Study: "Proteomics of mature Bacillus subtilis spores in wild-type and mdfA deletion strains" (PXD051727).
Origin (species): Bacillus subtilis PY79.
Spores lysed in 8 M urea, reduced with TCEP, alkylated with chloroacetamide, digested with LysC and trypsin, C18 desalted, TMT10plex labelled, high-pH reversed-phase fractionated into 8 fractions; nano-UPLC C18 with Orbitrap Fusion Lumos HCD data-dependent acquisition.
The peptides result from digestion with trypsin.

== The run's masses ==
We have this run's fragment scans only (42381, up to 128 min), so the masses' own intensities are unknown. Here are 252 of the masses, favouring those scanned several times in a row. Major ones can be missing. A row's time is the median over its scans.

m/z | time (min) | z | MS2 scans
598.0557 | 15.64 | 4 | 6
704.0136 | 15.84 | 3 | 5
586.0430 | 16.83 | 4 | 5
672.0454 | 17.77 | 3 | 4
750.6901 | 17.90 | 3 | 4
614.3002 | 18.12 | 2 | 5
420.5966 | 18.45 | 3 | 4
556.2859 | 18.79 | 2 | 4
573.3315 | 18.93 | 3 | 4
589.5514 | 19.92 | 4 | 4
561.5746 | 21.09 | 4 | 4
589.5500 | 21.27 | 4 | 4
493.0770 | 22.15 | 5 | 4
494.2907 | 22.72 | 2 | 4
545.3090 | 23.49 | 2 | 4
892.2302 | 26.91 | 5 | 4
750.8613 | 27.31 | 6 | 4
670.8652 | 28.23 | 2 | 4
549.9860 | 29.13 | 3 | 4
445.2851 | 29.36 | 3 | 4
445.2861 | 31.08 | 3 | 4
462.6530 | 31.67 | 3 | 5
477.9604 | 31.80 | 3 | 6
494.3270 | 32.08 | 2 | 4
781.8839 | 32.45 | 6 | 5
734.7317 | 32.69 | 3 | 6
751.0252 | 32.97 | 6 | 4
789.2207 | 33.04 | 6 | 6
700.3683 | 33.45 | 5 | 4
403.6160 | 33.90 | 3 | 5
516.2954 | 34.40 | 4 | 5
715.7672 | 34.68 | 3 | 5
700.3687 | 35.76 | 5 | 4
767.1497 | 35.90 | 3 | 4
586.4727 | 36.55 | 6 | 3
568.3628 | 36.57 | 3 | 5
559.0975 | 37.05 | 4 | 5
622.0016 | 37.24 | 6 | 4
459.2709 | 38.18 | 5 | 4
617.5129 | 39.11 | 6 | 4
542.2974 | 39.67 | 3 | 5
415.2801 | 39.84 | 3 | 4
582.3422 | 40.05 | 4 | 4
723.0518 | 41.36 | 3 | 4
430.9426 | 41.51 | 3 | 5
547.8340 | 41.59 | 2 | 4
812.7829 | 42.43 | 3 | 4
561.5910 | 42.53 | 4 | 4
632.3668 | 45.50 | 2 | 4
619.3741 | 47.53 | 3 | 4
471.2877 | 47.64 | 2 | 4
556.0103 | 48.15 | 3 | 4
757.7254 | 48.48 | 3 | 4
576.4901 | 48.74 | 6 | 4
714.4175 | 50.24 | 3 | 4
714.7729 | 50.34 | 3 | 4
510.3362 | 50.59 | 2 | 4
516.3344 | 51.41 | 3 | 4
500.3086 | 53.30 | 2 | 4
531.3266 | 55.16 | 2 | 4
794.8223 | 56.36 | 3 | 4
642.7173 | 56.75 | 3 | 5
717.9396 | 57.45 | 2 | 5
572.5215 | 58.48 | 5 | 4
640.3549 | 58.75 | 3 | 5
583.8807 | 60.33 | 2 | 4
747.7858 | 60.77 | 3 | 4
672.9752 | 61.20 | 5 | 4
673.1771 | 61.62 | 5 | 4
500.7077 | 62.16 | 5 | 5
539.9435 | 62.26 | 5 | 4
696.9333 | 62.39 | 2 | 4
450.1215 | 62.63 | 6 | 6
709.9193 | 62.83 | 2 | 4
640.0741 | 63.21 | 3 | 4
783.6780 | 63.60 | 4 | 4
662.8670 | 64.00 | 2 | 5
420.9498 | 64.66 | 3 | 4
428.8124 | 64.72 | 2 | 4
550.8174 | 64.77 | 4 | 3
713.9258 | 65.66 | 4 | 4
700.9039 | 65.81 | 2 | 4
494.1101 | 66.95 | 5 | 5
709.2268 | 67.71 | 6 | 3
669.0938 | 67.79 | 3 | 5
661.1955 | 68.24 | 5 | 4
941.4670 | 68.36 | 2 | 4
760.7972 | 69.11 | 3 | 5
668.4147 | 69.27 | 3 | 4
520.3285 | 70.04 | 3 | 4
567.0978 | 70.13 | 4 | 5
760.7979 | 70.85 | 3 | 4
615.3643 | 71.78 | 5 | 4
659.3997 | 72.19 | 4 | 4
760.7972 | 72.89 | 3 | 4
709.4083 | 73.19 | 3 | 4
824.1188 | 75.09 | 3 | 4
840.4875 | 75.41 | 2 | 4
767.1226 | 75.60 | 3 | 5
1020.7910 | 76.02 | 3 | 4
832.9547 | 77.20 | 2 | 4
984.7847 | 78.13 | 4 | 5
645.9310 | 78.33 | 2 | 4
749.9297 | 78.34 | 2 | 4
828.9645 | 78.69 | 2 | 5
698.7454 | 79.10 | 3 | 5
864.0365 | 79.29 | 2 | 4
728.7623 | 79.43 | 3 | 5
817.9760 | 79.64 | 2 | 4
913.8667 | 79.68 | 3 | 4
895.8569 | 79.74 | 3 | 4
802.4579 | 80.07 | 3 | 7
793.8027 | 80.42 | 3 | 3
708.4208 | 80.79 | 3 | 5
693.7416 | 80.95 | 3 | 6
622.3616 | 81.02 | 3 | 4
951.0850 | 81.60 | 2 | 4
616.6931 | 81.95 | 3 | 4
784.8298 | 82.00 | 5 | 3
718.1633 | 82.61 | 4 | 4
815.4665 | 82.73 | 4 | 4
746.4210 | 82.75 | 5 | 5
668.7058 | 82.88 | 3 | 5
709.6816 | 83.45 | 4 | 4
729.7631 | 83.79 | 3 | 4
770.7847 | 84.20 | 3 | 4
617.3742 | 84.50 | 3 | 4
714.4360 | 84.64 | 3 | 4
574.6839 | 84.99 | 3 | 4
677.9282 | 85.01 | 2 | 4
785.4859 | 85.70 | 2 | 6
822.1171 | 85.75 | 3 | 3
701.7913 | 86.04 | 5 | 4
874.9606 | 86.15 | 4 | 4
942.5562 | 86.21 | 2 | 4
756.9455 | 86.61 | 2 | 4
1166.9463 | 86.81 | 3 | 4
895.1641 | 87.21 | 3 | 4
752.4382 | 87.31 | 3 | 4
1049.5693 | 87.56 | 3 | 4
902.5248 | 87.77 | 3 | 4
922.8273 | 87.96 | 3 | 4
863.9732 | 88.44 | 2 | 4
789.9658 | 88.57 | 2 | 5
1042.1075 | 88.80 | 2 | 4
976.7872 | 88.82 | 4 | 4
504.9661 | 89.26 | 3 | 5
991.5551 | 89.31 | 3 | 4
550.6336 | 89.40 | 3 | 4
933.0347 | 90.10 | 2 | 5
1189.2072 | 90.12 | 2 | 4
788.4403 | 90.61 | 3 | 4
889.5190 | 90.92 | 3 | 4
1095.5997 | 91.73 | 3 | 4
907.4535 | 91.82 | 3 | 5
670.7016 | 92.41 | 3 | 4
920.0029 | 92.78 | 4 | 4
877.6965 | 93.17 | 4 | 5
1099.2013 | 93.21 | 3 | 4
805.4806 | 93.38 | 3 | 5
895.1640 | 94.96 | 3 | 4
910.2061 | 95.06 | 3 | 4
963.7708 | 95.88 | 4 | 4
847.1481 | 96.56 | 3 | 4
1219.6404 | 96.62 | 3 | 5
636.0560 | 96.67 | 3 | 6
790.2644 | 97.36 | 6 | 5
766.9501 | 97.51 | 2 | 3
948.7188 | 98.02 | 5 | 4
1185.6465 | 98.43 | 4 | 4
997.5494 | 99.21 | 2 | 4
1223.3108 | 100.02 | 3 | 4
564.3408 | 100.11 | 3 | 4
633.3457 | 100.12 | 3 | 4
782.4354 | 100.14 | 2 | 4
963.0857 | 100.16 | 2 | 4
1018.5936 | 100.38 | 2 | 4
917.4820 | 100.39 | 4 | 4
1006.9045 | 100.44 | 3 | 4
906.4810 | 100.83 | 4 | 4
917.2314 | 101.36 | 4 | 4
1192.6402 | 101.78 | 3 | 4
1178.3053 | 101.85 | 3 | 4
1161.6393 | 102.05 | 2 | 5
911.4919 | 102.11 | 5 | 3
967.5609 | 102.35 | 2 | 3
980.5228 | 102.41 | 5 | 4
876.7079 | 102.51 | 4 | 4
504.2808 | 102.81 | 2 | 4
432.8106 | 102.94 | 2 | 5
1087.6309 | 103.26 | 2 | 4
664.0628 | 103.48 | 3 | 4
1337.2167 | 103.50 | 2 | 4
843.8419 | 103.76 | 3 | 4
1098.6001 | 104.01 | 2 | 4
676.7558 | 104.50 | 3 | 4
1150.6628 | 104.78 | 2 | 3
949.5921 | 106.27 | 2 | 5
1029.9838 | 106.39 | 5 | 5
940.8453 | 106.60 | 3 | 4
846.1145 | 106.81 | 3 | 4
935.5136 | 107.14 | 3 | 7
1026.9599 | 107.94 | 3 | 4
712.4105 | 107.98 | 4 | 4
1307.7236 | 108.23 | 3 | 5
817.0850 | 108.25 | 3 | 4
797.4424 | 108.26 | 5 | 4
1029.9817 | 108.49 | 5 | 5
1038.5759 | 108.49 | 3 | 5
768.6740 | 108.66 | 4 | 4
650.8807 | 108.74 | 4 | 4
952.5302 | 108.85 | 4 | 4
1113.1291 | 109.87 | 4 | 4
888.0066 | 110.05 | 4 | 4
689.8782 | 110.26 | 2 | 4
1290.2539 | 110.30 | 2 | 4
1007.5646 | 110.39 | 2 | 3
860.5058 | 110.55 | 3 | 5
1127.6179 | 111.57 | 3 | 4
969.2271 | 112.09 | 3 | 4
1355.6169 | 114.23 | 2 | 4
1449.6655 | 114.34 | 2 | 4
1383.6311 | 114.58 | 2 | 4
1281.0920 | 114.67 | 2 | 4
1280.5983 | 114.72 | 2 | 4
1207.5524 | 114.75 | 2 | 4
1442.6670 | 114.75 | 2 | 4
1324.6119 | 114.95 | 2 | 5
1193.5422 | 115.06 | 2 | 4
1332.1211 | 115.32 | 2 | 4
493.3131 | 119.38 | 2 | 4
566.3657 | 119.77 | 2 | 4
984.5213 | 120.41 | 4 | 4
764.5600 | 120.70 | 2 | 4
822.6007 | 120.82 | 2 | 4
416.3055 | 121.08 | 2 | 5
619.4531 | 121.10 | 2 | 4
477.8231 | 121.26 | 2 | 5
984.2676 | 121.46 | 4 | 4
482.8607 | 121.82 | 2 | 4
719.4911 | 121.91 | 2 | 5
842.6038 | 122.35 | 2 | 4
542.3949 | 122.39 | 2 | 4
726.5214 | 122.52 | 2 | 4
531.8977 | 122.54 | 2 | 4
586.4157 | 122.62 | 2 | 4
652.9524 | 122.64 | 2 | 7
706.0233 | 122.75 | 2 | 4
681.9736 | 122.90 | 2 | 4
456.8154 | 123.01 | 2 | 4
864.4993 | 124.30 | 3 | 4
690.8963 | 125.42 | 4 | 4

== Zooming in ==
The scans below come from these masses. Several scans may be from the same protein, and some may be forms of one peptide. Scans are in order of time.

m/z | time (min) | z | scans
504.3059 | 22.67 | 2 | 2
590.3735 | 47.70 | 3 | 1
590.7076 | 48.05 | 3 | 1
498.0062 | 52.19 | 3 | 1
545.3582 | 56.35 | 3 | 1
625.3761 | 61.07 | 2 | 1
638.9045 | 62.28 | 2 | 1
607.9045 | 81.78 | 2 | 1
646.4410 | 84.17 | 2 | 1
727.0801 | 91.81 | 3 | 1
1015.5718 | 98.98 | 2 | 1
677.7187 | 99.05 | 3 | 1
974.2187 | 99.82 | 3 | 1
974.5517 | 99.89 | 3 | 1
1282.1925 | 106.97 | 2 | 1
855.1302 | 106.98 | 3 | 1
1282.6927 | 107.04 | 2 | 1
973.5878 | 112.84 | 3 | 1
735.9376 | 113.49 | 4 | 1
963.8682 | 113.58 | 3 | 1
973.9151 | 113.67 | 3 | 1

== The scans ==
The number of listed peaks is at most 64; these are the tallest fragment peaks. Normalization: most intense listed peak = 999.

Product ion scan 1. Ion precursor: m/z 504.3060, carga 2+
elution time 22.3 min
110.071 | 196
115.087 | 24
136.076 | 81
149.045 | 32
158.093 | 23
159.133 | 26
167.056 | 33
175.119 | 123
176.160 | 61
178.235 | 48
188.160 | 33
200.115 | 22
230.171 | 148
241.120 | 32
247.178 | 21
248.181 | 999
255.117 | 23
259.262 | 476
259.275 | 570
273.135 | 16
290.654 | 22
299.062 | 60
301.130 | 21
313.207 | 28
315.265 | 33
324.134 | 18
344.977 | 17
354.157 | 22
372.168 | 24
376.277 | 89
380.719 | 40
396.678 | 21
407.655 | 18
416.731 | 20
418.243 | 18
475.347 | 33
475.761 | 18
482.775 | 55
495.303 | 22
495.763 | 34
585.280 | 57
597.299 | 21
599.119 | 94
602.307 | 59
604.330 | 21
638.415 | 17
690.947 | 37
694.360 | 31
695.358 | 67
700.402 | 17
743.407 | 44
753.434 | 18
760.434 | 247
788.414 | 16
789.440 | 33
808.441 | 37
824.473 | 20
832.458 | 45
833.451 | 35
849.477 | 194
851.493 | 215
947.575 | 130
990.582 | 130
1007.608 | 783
Matches: unknown

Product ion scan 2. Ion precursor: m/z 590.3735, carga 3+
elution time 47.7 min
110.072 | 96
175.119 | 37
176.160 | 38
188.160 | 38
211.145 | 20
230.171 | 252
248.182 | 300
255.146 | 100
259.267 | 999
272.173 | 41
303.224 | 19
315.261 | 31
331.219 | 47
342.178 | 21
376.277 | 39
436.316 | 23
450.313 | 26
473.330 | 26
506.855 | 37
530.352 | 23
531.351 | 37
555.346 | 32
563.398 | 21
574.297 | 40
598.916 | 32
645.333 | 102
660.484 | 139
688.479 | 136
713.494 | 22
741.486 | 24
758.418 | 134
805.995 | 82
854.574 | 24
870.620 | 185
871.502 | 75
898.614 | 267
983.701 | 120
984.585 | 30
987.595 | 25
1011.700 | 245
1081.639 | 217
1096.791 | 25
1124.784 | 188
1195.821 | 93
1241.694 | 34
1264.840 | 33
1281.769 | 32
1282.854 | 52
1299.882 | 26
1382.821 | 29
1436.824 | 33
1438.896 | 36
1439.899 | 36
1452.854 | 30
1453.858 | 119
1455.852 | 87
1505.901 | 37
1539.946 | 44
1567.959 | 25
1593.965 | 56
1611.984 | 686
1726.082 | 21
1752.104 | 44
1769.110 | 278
Matches: {"[+229.1629]-TK[+229.1629]PLILASQSPR": "firm, 99%"}
Peak assignments:
| m/z | ion |
|---|---|
| 1769.110 | prec |
| 898.614 | b4 |
| 230.171 | whole tag |
| 1011.700 | b5 |
| 1081.639 | y10 |
| 1124.784 | b6 |
| 870.620 | a4 |
| 660.484 | a2 |
| 688.479 | b2 |
| 758.418 | y7 |
| 983.701 | a5 |
| 645.333 | y6 |
| 255.146 | y2-NH3 |
| 1195.821 | b7 |
| 871.502 | y8 |
| 1282.854 | b8 |
| 331.219 | b1 |
| 272.173 | y2 |
| 574.297 | y5 |
| 175.119 | y1 |
| 1438.896 | y11 |
| 1439.899 | y11 isotope |
| 1264.840 | b8-H2O |
| 984.585 | y9 |
| 1096.791 | a6 |
| 342.178 | y3-NH3 |
| 303.224 | a1 |

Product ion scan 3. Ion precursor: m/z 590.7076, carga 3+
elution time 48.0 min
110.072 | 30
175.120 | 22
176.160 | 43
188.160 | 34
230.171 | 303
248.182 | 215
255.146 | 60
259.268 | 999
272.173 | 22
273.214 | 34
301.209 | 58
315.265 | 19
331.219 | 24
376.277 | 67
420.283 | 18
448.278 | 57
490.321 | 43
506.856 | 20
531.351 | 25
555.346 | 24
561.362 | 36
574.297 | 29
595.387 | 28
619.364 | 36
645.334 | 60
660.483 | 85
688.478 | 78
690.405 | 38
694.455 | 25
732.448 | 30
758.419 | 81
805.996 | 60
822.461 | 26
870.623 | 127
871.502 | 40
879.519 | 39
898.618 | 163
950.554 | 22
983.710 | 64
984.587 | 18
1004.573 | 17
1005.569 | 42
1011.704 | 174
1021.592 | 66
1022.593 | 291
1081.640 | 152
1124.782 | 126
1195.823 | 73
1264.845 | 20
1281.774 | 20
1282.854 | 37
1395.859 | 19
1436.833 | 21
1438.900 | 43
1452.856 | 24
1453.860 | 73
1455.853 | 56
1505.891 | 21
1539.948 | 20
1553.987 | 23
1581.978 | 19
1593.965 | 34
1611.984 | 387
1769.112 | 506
Matches: {"[+229.1629]-TK[+229.1629]PLILASQSPR via the M+1 peak": "firm, 99%"}
Peak assignments:
| m/z | ion |
|---|---|
| 1769.112 | prec |
| 230.171 | whole tag |
| 1011.704 | b5 |
| 898.618 | b4 |
| 1081.640 | y10 |
| 870.623 | a4 |
| 1124.782 | b6 |
| 660.483 | a2 |
| 758.419 | y7 |
| 688.478 | b2 |
| 1195.823 | b7 |
| 983.710 | a5 |
| 255.146 | y2-NH3 |
| 645.334 | y6 |
| 1438.900 | y11 |
| 871.502 | y8 |
| 1282.854 | b8 |
| 574.297 | y5 |
| 595.387 | PLILAS internal |
| 331.219 | b1 |
| 272.173 | y2 |
| 175.120 | y1 |
| 1264.845 | b8-H2O |
| 984.587 | y9 |

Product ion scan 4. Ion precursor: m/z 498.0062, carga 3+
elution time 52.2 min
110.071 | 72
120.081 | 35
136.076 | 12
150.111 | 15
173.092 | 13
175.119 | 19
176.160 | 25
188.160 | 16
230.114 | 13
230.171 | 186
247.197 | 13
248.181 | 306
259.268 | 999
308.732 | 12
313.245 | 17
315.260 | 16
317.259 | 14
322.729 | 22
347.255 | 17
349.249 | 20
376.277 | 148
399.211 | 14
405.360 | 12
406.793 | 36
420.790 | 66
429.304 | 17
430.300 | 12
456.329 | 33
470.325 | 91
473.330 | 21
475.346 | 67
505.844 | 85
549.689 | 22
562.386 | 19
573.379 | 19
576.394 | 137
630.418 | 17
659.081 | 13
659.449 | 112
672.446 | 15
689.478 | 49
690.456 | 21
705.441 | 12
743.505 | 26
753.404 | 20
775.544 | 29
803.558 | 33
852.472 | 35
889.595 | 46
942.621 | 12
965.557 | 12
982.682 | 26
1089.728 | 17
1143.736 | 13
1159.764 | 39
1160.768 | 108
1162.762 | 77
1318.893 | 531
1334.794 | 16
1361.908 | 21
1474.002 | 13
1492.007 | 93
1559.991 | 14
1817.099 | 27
Matches: {"[+229.1629]-IIPHILSLK[+229.1629]": "tentative, 55%", "something else": "tentative, 45%"}
Peak assignments:
| m/z | ion |
|---|---|
| 230.171 | whole tag |
| 376.277 | y1 |
| 576.394 | y3 |
| 1492.007 | prec |
| 110.071 | immonium H |
| 689.478 | y4 |
| 690.456 | b4 |
| 315.260 | a1 |
| 672.446 | b4-H2O |

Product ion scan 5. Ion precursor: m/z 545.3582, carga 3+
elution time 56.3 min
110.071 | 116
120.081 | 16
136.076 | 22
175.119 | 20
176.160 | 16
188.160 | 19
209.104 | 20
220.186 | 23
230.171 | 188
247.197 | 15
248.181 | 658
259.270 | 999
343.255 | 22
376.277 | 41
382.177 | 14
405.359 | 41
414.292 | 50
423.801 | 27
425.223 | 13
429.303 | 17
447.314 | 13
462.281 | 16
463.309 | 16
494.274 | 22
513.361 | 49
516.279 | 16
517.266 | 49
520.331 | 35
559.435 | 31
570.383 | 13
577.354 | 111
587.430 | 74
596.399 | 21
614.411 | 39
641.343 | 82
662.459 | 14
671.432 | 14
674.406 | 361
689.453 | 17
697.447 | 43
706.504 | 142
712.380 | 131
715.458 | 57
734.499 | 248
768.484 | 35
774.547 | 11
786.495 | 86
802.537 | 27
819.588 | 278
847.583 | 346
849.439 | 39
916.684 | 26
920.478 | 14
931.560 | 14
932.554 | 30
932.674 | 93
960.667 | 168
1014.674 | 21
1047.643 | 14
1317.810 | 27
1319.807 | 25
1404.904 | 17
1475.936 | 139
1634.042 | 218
Matches: {"[+229.1629]-K[+229.1629]FILPGGSK[+229.1629]": "firm, 99%"}
Peak assignments:
| m/z | ion |
|---|---|
| 674.406 | y5 |
| 847.583 | b3 |
| 819.588 | a3 |
| 734.499 | b2 |
| 230.171 | whole tag |
| 960.667 | b4 |
| 706.504 | a2 |
| 577.354 | y4 |
| 932.674 | a4 |
| 587.430 | b1 |
| 376.277 | y1 |
| 520.331 | y3 |
| 559.435 | a1 |
| 120.081 | immonium F |
| 463.309 | y2 |
| 1047.643 | y8 |
Likely co-fragmented peptide: [+229.1629]-IAVTTAHAFYVGR (3+), giving y1 175.119, b2 414.292, y4 494.274, b3 513.361, b4 614.411, y5 641.343, y6 712.380, b5 715.458, b6 786.495, y7 849.439, y8 920.478

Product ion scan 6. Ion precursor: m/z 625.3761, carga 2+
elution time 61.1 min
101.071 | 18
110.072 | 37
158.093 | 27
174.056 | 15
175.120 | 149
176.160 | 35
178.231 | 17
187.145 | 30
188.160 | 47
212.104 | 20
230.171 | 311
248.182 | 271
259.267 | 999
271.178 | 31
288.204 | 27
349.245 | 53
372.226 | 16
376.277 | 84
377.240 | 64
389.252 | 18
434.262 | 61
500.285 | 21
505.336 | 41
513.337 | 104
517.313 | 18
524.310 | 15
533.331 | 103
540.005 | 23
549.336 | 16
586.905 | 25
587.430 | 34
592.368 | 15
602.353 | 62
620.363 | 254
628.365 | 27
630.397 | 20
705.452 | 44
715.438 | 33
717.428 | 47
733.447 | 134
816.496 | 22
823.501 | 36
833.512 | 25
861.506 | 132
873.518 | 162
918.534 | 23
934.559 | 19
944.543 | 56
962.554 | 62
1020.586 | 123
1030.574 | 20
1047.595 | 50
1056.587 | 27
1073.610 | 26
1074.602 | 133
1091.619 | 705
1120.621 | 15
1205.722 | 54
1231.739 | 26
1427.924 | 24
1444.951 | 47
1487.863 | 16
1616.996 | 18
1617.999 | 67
Matches: {"[+229.1629]-FGVSIQTIR": "firm, 99%"}
Peak assignments:
| m/z | ion |
|---|---|
| 230.171 | whole tag |
| 620.363 | b4 |
| 873.518 | y8 |
| 175.120 | y1 |
| 733.447 | b5 |
| 861.506 | b6 |
| 533.331 | b3 |
| 377.240 | b1 |
| 602.353 | b4-H2O |
| 962.554 | b7 |
| 434.262 | b2 |
| 944.543 | b7-H2O |
| 349.245 | a1 |
| 717.428 | y6 |
| 705.452 | a5 |
| 505.336 | a3 |
| 715.438 | b5-H2O |
| 271.178 | y2-NH3 |
| 158.093 | y1-NH3 |
| 288.204 | y2 |
| 833.512 | a6 |
| 816.496 | y7 |
| 500.285 | y4-NH3 |
| 630.397 | y5 |
| 934.559 | a7 |
| 517.313 | y4 |
| 389.252 | y3 |
| 101.071 | immonium Q |
| 372.226 | y3-NH3 |
| 592.368 | a4 |

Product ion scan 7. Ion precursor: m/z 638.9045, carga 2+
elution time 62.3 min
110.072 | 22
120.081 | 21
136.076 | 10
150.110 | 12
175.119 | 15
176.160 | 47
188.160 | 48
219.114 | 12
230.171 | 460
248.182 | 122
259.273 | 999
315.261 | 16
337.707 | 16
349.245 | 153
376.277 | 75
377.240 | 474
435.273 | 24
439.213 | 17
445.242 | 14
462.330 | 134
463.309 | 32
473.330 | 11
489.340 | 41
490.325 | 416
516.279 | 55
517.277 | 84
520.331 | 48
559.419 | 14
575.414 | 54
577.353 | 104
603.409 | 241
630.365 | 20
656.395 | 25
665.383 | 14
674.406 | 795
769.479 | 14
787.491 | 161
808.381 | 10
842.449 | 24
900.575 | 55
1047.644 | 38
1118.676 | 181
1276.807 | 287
Relative to scan 5, the neutral mass is about 357.26 Da lighter. The peaks in common include that scan's y1, y2, y3, y4 and y5. Shifted by that mass: that scan's b2 to 377.240 (b1 here), b3 to 490.325 (b2 here), b4 to 603.409 (b3 here).
Matches: {"[+229.1629]-FILPGGSK[+229.1629]": "firm, 99%"}
Peak assignments:
| m/z | ion |
|---|---|
| 674.406 | y5 |
| 377.240 | b1 |
| 230.171 | whole tag |
| 490.325 | b2 |
| 1276.807 | prec |
| 603.409 | b3 |
| 787.491 | y6 |
| 349.245 | a1 |
| 462.330 | a2 |
| 577.353 | y4 |
| 376.277 | y1 |
| 900.575 | y7 |
| 575.414 | a3 |
| 520.331 | y3 |
| 463.309 | y2 |
| 656.395 | y5-H2O |
| 120.081 | immonium F |
| 337.707 | y5^2+ |
| 769.479 | y6-H2O |

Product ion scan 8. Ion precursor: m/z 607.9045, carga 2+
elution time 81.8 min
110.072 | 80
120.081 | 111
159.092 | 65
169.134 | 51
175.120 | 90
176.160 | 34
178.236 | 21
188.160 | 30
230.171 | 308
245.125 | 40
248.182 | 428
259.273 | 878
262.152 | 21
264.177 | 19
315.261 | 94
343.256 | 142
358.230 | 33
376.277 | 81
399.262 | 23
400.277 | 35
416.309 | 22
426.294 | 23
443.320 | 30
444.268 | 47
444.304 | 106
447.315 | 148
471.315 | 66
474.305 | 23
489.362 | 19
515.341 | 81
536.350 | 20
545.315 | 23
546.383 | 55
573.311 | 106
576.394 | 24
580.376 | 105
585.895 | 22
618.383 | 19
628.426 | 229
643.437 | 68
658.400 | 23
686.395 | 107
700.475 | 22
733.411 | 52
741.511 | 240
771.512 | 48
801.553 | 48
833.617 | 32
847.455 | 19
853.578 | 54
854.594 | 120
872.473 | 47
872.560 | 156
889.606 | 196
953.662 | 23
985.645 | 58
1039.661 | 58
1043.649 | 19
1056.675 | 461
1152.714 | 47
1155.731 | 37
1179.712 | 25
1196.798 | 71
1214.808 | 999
Matches: {"[+229.1629]-LTALILVSR": "firm, 99%"}
Peak assignments:
| m/z | ion |
|---|---|
| 1214.808 | prec |
| 230.171 | whole tag |
| 741.511 | b5 |
| 628.426 | b4 |
| 872.560 | y8 |
| 343.256 | b1 |
| 854.594 | b6 |
| 444.304 | b2 |
| 315.261 | a1 |
| 175.120 | y1 |
| 515.341 | b3 |
| 771.512 | y7 |
| 245.125 | y2-NH3 |
| 399.262 | TALI internal |
| 474.305 | y4 |
| 426.294 | b2-H2O |
| 953.662 | b7 |
| 416.309 | a2 |
| 700.475 | y6 |
| 262.152 | y2 |

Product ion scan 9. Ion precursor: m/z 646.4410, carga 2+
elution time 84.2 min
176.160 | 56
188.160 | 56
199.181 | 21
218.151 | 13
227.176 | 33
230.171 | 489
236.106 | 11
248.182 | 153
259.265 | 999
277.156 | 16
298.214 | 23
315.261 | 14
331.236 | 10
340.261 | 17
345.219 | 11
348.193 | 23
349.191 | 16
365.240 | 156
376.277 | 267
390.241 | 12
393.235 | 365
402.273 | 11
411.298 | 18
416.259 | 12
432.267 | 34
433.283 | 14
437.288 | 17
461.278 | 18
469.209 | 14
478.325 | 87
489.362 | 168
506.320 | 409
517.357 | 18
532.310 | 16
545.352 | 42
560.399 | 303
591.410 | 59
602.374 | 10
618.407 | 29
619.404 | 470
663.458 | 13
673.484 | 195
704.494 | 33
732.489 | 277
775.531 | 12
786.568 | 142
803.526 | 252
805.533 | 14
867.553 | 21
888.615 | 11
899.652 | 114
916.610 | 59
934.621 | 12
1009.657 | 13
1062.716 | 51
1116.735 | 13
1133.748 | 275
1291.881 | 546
Matches: {"[+229.1629]-YLLIAIK[+229.1629]": "firm, 99%"}
Peak assignments:
| m/z | ion |
|---|---|
| 1291.881 | prec |
| 230.171 | whole tag |
| 619.404 | b3 |
| 506.320 | b2 |
| 393.235 | b1 |
| 560.399 | y3 |
| 732.489 | b4 |
| 376.277 | y1 |
| 803.526 | b5 |
| 673.484 | y4 |
| 489.362 | y2 |
| 365.240 | a1 |
| 786.568 | y5 |
| 899.652 | y6 |
| 478.325 | a2 |
| 916.610 | b6 |
| 591.410 | a3 |
| 227.176 | LL internal |
| 704.494 | a4 |
| 298.214 | LIA internal |
| 199.181 | LL-CO internal |
| 411.298 | LLIA internal |
| 340.261 | LLI internal |
| 775.531 | a5 |
| 888.615 | a6 |

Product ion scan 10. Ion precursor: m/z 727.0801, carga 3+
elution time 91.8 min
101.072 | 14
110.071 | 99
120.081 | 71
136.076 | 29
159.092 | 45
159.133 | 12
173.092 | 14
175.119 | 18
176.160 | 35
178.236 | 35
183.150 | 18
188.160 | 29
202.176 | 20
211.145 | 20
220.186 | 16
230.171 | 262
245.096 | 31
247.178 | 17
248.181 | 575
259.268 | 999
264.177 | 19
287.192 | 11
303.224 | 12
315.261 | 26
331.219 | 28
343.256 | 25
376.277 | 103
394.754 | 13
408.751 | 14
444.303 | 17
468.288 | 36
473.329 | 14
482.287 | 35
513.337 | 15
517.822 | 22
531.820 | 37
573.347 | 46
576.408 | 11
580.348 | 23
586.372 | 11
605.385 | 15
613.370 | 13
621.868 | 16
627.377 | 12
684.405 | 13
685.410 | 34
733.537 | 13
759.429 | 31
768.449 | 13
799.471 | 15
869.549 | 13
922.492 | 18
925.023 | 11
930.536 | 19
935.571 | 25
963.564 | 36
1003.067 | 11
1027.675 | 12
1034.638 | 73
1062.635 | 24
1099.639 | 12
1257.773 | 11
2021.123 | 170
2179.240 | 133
Matches: {"[+229.1629]-TIEWYTEFFK[+229.1629]K[+229.1629]": "good, 90%"}
Peak assignments:
| m/z | ion |
|---|---|
| 230.171 | whole tag |
| 2179.240 | prec |
| 376.277 | y1 |
| 120.081 | immonium F |
| 573.347 | b3 |
| 159.092 | immonium W |
| 759.429 | b4 |
| 136.076 | immonium Y |
| 331.219 | b1 |
| 922.492 | b5 |
| 444.303 | b2 |
| 733.537 | y2 |
| 1027.675 | y4 |
| 303.224 | a1 |
| 1257.773 | y6 |
| 925.023 | y10^2+ |

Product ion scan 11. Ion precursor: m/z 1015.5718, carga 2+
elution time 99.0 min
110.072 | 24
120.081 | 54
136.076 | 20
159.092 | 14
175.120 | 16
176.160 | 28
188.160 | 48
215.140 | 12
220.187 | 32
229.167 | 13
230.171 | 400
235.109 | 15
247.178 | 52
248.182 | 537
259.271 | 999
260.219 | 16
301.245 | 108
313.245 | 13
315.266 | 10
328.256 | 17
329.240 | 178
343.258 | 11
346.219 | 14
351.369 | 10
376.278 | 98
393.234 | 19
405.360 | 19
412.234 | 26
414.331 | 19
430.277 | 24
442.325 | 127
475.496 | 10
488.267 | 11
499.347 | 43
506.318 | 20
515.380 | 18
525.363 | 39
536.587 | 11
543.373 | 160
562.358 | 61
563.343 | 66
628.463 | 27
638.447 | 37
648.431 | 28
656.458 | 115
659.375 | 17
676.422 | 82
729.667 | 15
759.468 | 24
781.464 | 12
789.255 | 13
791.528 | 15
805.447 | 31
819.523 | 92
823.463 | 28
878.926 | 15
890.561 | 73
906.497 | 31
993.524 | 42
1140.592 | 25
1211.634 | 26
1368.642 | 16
Matches: {"[+229.1629]-VLTLYAFSTENWK[+229.1629]": "firm, 99%"}
Peak assignments:
| m/z | ion |
|---|---|
| 230.171 | whole tag |
| 329.240 | b1 |
| 543.373 | b3 |
| 442.325 | b2 |
| 656.458 | b4 |
| 301.245 | a1 |
| 376.278 | y1 |
| 819.523 | b5 |
| 890.561 | b6 |
| 562.358 | y2 |
| 120.081 | immonium F |
| 993.524 | y6 |
| 525.363 | b3-H2O |
| 638.447 | b4-H2O |
| 906.497 | y5 |
| 805.447 | y4 |
| 628.463 | a4 |
| 1211.634 | y8 |
| 1140.592 | y7 |
| 136.076 | immonium Y |
| 414.331 | a2 |
| 515.380 | a3 |
| 659.375 | y3-NH3 |
| 791.528 | a5 |
| 159.092 | immonium W |

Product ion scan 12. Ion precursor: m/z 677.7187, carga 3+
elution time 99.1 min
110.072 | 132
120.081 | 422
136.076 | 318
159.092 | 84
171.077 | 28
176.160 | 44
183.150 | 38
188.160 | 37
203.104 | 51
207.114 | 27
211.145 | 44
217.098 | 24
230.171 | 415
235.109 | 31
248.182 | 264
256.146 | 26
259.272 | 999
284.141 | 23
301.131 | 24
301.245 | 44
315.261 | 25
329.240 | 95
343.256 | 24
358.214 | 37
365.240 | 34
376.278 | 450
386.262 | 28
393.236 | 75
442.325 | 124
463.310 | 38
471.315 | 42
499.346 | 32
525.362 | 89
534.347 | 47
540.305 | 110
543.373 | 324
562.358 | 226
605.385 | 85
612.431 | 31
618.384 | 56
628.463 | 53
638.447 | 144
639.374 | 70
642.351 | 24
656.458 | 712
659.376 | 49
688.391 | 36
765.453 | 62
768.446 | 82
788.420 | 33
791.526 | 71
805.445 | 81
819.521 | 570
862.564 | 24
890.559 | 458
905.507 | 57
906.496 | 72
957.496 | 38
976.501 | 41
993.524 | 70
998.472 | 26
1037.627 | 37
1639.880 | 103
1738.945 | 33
Matches: {"[+229.1629]-VLTLYAFSTENWK[+229.1629] via the M+1 peak": "firm, 99%"}
Peak assignments:
| m/z | ion |
|---|---|
| 656.458 | b4 |
| 819.521 | b5 |
| 890.559 | b6 |
| 376.278 | y1 |
| 120.081 | immonium F |
| 230.171 | whole tag |
| 543.373 | b3 |
| 136.076 | immonium Y |
| 562.358 | y2 |
| 638.447 | b4-H2O |
| 442.325 | b2 |
| 329.240 | b1 |
| 525.362 | b3-H2O |
| 159.092 | immonium W |
| 805.445 | y4 |
| 906.496 | y5 |
| 791.526 | a5 |
| 993.524 | y6 |
| 628.463 | a4 |
| 659.376 | y3-NH3 |
| 301.245 | a1 |
| 976.501 | y6-NH3 |
| 1037.627 | b7 |
| 788.420 | y4-NH3 |
| 235.109 | YA internal |
| 207.114 | YA-CO internal |
| 301.131 | NW internal |
| 862.564 | a6 |

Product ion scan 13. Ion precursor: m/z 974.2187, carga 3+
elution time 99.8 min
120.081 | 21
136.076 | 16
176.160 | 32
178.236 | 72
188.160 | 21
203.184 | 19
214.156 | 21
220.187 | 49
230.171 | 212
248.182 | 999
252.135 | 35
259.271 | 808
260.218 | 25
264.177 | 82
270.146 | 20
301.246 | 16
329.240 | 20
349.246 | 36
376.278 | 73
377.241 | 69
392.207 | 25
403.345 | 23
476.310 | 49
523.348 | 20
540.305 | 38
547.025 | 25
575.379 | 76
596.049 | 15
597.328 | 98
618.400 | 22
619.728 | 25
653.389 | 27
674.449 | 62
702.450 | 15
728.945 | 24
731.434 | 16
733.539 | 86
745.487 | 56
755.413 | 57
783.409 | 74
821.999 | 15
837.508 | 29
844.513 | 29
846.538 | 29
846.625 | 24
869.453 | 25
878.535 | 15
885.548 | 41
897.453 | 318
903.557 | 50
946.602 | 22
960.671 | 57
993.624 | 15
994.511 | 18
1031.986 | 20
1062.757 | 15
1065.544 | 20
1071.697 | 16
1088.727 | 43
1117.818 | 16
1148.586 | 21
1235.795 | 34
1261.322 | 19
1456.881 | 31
Matches: {"[+229.1629]-FYGWNPATLSVGYFQNIK[+229.1629]K[+229.1629]": "firm, 99%"}
Peak assignments:
| m/z | ion |
|---|---|
| 897.453 | b5 |
| 230.171 | whole tag |
| 597.328 | b3 |
| 733.539 | y2 |
| 783.409 | b4 |
| 376.278 | y1 |
| 377.241 | b1 |
| 755.413 | a4 |
| 960.671 | y4 |
| 1088.727 | y5 |
| 540.305 | b2 |
| 349.246 | a1 |
| 252.135 | PAT-H2O internal |
| 1235.795 | y6 |
| 869.453 | a5 |
| 846.625 | y3 |
| 618.400 | y6^2+ |
| 1148.586 | b8-H2O |
| 120.081 | immonium F |
| 1065.544 | b7 |
| 270.146 | PAT internal |
| 994.511 | b6 |
| 1071.697 | y5-NH3 |
| 136.076 | immonium Y |

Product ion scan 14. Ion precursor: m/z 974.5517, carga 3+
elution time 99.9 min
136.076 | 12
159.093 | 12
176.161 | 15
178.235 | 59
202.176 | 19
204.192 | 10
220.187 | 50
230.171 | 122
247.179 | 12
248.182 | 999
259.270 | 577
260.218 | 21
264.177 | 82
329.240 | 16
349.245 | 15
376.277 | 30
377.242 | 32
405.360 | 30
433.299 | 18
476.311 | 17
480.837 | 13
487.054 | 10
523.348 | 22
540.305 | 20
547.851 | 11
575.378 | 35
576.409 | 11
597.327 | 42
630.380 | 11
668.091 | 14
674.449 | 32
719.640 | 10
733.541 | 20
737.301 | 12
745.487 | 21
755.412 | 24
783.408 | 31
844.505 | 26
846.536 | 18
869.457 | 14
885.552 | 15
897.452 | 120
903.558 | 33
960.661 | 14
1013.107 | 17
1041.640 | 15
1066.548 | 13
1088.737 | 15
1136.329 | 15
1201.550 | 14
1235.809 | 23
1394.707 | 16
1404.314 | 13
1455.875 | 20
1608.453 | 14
Matches: {"[+229.1629]-FYGWNPATLSVGYFQNIK[+229.1629]K[+229.1629] via the M+1 peak": "good, 90%"}
Peak assignments:
| m/z | ion |
|---|---|
| 230.171 | whole tag |
| 897.452 | b5 |
| 597.327 | b3 |
| 377.242 | b1 |
| 783.408 | b4 |
| 376.277 | y1 |
| 755.412 | a4 |
| 1235.809 | y6 |
| 1455.875 | y8 |
| 540.305 | b2 |
| 733.541 | y2 |
| 1088.737 | y5 |
| 349.245 | a1 |
| 869.457 | a5 |
| 960.661 | y4 |
| 480.837 | y4^2+ |
| 136.076 | immonium Y |
| 159.093 | immonium W |

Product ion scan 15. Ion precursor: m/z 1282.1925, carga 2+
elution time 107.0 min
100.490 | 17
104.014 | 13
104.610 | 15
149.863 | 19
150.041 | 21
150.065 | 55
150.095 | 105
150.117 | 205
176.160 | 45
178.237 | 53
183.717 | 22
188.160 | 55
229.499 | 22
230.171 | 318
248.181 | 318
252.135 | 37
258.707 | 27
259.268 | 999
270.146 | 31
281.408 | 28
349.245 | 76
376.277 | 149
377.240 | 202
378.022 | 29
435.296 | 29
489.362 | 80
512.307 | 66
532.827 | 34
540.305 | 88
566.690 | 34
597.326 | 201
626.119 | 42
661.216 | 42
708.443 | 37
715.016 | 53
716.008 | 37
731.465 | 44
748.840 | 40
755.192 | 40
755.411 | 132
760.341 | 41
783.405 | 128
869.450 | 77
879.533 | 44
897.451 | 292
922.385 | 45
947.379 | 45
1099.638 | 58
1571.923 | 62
Relative to scan 13, the neutral mass is about 357.26 Da lighter. Recurring here: that scan's b1, b2, b3, b4, b5 and y1. Moved by the same mass: scan 13's y3 to 489.362 (y2 here), y5 to 731.465 (y4 here).
Matches: {"[+229.1629]-FYGWNPATLSVGYFQNIK[+229.1629]": "good, 90%"}
Peak assignments:
| m/z | ion |
|---|---|
| 230.171 | whole tag |
| 897.451 | b5 |
| 377.240 | b1 |
| 597.326 | b3 |
| 376.277 | y1 |
| 755.411 | a4 |
| 783.405 | b4 |
| 540.305 | b2 |
| 489.362 | y2 |
| 869.450 | a5 |
| 349.245 | a1 |
| 512.307 | a2 |
| 731.465 | y4 |
| 252.135 | PAT-H2O internal |
| 270.146 | PAT internal |

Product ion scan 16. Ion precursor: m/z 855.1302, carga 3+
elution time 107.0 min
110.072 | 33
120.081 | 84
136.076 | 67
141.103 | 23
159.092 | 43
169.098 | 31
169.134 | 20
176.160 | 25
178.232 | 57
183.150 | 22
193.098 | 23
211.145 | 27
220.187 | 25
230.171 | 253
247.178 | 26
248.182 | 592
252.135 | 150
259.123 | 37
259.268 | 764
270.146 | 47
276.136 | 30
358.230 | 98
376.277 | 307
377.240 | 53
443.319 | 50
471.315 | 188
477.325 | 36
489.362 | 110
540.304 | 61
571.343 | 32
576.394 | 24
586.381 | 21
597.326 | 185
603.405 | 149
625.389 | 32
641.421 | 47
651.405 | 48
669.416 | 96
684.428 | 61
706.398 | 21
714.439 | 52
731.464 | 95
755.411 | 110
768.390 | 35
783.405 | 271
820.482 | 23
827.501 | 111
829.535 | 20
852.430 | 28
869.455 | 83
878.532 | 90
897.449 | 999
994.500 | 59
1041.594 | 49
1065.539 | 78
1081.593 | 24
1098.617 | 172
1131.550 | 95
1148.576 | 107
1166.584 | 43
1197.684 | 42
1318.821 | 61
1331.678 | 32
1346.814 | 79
The same neutral mass as scan 15, at another charge and at about the same time. The peaks in common include scan 15's b1, b2, b3, b4, b5, y1, y2 and y4.
Matches: {"[+229.1629]-FYGWNPATLSVGYFQNIK[+229.1629]": "firm, 99%"}
Peak assignments:
| m/z | ion |
|---|---|
| 897.449 | b5 |
| 376.277 | y1 |
| 783.405 | b4 |
| 230.171 | whole tag |
| 597.326 | b3 |
| 1098.617 | y7 |
| 252.135 | PAT-H2O internal |
| 603.405 | y3 |
| 489.362 | y2 |
| 755.411 | a4 |
| 1148.576 | b8-H2O |
| 731.464 | y4 |
| 878.532 | y5 |
| 120.081 | immonium F |
| 869.455 | a5 |
| 1065.539 | b7 |
| 136.076 | immonium Y |
| 540.304 | b2 |
| 994.500 | b6 |
| 377.240 | b1 |
| 714.439 | y4-NH3 |
| 1041.594 | y6 |
| 270.146 | PAT internal |
| 1166.584 | b8 |
| 159.092 | immonium W |
| 1197.684 | y8 |
| 169.098 | PA internal |
| 276.136 | FQ internal |
| 1081.593 | y7-NH3 |
| 141.103 | PA-CO internal |
| 586.381 | y3-NH3 |

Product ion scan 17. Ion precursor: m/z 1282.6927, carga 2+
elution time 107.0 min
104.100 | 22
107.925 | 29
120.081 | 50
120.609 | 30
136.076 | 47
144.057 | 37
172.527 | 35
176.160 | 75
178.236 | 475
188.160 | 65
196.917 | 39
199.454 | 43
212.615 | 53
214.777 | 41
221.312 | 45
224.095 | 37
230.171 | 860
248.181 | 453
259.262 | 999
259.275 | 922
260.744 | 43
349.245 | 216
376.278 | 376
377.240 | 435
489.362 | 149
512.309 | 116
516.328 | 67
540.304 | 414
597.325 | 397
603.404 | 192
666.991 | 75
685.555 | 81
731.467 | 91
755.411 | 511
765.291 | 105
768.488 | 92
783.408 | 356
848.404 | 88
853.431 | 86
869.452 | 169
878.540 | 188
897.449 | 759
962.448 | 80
Matches: {"[+229.1629]-FYGWNPATLSVGYFQNIK[+229.1629] via the M+1 peak": "firm, 99%"}
Peak assignments:
| m/z | ion |
|---|---|
| 230.171 | whole tag |
| 897.449 | b5 |
| 755.411 | a4 |
| 377.240 | b1 |
| 540.304 | b2 |
| 597.325 | b3 |
| 376.278 | y1 |
| 783.408 | b4 |
| 349.245 | a1 |
| 603.404 | y3 |
| 878.540 | y5 |
| 869.452 | a5 |
| 489.362 | y2 |
| 512.309 | a2 |
| 731.467 | y4 |
| 120.081 | immonium F |
| 136.076 | immonium Y |

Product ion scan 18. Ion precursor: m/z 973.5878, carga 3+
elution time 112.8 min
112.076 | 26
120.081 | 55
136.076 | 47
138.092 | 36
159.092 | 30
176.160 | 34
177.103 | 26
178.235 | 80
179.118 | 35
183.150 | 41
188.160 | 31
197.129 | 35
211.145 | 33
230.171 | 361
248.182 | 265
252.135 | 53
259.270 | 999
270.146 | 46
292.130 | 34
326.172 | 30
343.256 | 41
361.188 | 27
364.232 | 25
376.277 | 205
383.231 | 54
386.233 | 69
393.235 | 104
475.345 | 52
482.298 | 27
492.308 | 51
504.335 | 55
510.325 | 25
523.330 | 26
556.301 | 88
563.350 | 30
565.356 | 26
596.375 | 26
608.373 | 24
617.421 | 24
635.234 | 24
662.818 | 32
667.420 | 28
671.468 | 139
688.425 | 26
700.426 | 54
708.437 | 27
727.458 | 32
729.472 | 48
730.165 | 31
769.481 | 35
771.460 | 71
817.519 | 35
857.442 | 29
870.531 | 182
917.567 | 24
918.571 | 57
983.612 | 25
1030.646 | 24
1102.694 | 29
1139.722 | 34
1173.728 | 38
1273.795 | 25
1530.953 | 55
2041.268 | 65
Matches: {"[+229.1629]-TALANAVIAAAANIDQLGNIIPVVK[+229.1629]": "good, 90%"}
Peak assignments:
| m/z | ion |
|---|---|
| 230.171 | whole tag |
| 376.277 | y1 |
| 870.531 | b7 |
| 671.468 | y4 |
| 771.460 | b6 |
| 700.426 | b5 |
| 475.345 | y2 |
| 769.481 | y12^2+ |
| 983.612 | b8 |

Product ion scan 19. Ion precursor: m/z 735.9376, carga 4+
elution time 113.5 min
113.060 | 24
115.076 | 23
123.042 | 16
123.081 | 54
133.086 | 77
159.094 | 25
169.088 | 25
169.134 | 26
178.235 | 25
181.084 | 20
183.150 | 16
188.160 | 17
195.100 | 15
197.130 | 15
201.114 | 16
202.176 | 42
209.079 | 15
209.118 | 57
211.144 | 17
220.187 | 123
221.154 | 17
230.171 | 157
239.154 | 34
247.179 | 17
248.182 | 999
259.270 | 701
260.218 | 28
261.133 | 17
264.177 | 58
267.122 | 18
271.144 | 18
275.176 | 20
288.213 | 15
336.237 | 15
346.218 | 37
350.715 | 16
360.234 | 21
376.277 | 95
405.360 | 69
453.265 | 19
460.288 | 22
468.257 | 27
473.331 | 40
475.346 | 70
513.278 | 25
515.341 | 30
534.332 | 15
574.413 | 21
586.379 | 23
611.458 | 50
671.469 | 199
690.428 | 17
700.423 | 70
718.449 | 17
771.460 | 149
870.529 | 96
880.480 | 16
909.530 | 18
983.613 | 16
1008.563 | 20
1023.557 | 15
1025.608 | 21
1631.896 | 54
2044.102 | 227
Relative to scan 18, this peptide measures about 21.98 Da heavier. The peaks in common include scan 18's b5, b6, b7, b8, y1, y2 and y4.
Matches: {"[+229.1629]-TALANAVIAAAANIDQLGNIIPVVK[+229.1629] with a sodium ion in place of a proton (+21.982 Da); the site is not settled": "good, 90%"}
Peak assignments:
| m/z | ion |
|---|---|
| 2044.102 | b19 |
| 671.469 | y4 |
| 230.171 | whole tag |
| 771.460 | b6 |
| 870.529 | b7 |
| 376.277 | y1 |
| 700.423 | b5 |
| 475.346 | y2 |
| 1631.896 | b15 |
| 515.341 | b3 |
| 586.379 | b4 |
| 574.413 | y3 |
| 983.613 | b8 |
| 336.237 | y4^2+ |

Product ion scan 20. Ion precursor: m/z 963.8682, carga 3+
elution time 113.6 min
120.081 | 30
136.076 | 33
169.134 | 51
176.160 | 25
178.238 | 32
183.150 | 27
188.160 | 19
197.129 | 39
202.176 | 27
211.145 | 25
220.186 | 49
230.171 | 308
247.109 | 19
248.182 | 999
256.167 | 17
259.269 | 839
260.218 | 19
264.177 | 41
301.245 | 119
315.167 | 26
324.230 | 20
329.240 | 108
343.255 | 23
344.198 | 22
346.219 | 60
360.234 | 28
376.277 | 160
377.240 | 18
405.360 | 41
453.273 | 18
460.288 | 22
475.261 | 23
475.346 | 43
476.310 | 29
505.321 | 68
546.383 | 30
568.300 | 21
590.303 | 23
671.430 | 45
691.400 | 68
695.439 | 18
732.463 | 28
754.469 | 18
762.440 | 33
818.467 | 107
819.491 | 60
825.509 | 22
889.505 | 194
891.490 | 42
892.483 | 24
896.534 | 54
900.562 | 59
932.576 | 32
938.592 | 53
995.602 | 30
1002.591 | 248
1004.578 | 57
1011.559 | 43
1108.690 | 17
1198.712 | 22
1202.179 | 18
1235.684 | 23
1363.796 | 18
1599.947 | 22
Matches: {"[+229.1629]-IQTVM[+15.9949]ALPVFYTYLLEAWEK[+229.1629]": "firm, 99%"}
Peak assignments:
| m/z | ion |
|---|---|
| 230.171 | whole tag |
| 1002.591 | b7 |
| 889.505 | b6 |
| 376.277 | y1 |
| 818.467 | b5 |
| 691.400 | y3 |
| 505.321 | y2 |
| 938.592 | b7-CH4SO |
| 671.430 | b4 |
| 136.076 | immonium Y |
| 762.440 | y4 |
| 120.081 | immonium F |
| 343.255 | b1 |
| 1198.712 | b9 |
| 825.509 | b6-CH4SO |
| 344.198 | PVF internal |
| 754.469 | b5-CH4SO |

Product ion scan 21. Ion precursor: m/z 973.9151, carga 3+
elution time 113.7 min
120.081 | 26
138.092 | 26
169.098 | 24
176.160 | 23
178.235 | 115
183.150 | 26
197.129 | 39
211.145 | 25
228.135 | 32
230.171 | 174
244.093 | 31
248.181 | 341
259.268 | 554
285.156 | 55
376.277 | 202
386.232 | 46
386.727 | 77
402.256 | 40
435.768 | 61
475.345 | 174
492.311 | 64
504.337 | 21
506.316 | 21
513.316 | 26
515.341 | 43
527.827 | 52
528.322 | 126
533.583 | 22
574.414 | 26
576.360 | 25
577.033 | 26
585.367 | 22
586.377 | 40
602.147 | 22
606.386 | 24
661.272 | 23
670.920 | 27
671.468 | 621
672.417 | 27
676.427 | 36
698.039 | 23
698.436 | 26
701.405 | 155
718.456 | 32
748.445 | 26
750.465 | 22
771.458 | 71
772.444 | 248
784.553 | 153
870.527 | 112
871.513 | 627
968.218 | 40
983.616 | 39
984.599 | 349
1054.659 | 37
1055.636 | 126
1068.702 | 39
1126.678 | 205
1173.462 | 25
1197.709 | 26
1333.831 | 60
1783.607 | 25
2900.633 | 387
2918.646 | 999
Relative to scan 18, the neutral mass is about 0.98 Da heavier. The peaks in common include scan 18's y1, y2 and y4. Shifted by that mass: scan 18's b5 to 701.405, b6 to 772.444, b7 to 871.513, b8 to 984.599.
Matches: {"[+229.1629]-TALAN[+0.9840]AVIAAAANIDQLGNIIPVVK[+229.1629]": "firm, 99%"}
Peak assignments:
| m/z | ion |
|---|---|
| 871.513 | b7 |
| 671.468 | y4 |
| 984.599 | b8 |
| 772.444 | b6 |
| 1126.678 | b10 |
| 376.277 | y1 |
| 475.345 | y2 |
| 230.171 | whole tag |
| 701.405 | b5 |
| 784.553 | y5 |
| 1055.636 | b9 |
| 285.156 | LGN internal |
| 515.341 | b3 |
| 402.256 | b2 |
| 586.377 | b4 |
| 1068.702 | y8 |
| 197.129 | PV internal |
| 228.135 | NI internal |
| 244.093 | DQ internal |
| 183.150 | IP-CO internal |
| 574.414 | y3 |
| 1197.709 | b11 |
| 211.145 | IP internal |

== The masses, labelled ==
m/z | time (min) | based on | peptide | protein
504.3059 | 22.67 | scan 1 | no label | -
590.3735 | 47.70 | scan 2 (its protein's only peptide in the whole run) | [+229.1629]-TK[+229.1629]PLILASQSPR | maf (rests on one peptide)
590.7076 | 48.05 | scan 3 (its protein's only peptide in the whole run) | [+229.1629]-TK[+229.1629]PLILASQSPR via the M+1 peak | maf (rests on one peptide)
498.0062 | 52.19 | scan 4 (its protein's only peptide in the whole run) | [+229.1629]-IIPHILSLK[+229.1629] (uncertain) | yaaI, if the peptide is right (rests on one peptide)
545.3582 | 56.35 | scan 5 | [+229.1629]-K[+229.1629]FILPGGSK[+229.1629] | yvqK
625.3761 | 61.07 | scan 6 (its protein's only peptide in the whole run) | [+229.1629]-FGVSIQTIR | fapR (rests on one peptide)
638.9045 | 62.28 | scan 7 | [+229.1629]-FILPGGSK[+229.1629] | yvqK
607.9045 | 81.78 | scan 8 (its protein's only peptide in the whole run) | [+229.1629]-LTALILVSR | yfkR (rests on one peptide)
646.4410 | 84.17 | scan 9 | [+229.1629]-YLLIAIK[+229.1629] | hmp
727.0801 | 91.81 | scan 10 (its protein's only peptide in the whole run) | [+229.1629]-TIEWYTEFFK[+229.1629]K[+229.1629] | yfnG (rests on one peptide)
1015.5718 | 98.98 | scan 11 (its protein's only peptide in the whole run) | [+229.1629]-VLTLYAFSTENWK[+229.1629] | uppS (rests on one peptide)
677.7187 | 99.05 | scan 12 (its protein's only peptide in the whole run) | [+229.1629]-VLTLYAFSTENWK[+229.1629] via the M+1 peak | uppS (rests on one peptide)
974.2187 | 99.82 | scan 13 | [+229.1629]-FYGWNPATLSVGYFQNIK[+229.1629]K[+229.1629] | lipM
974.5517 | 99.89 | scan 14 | [+229.1629]-FYGWNPATLSVGYFQNIK[+229.1629]K[+229.1629] via the M+1 peak | lipM
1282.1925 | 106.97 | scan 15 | [+229.1629]-FYGWNPATLSVGYFQNIK[+229.1629] | lipM
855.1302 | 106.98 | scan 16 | [+229.1629]-FYGWNPATLSVGYFQNIK[+229.1629] | lipM
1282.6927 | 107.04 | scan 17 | [+229.1629]-FYGWNPATLSVGYFQNIK[+229.1629] via the M+1 peak | lipM
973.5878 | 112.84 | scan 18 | [+229.1629]-TALANAVIAAAANIDQLGNIIPVVK[+229.1629] | hmp
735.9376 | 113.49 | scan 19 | [+229.1629]-TALANAVIAAAANIDQLGNIIPVVK[+229.1629] + a sodium ion in place of a proton (+21.982 Da) (site open) | hmp
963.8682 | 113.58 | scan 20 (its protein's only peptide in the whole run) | [+229.1629]-IQTVM[+15.9949]ALPVFYTYLLEAWEK[+229.1629] | ydaB (rests on one peptide)
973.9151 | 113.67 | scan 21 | [+229.1629]-TALAN[+0.9840]AVIAAAANIDQLGNIIPVVK[+229.1629] | hmp

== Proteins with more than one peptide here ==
- Scans 5 and 7: 2 peptides of Corrinoid adenosyltransferase (yvqK, O34899). These scans cover residues 109-117 of its 193 residues.
- Scans 9, 18, 19 and 21: 2 peptides of Flavohemoprotein (hmp, P49852). These scans cover residues 55-79 and 101-107 of its 399 residues.
- Scans 13, 14, 15, 16 and 17: 2 peptides of Octanoyltransferase LipM (lipM, P54511). These scans cover residues 41-59 of its 278 residues.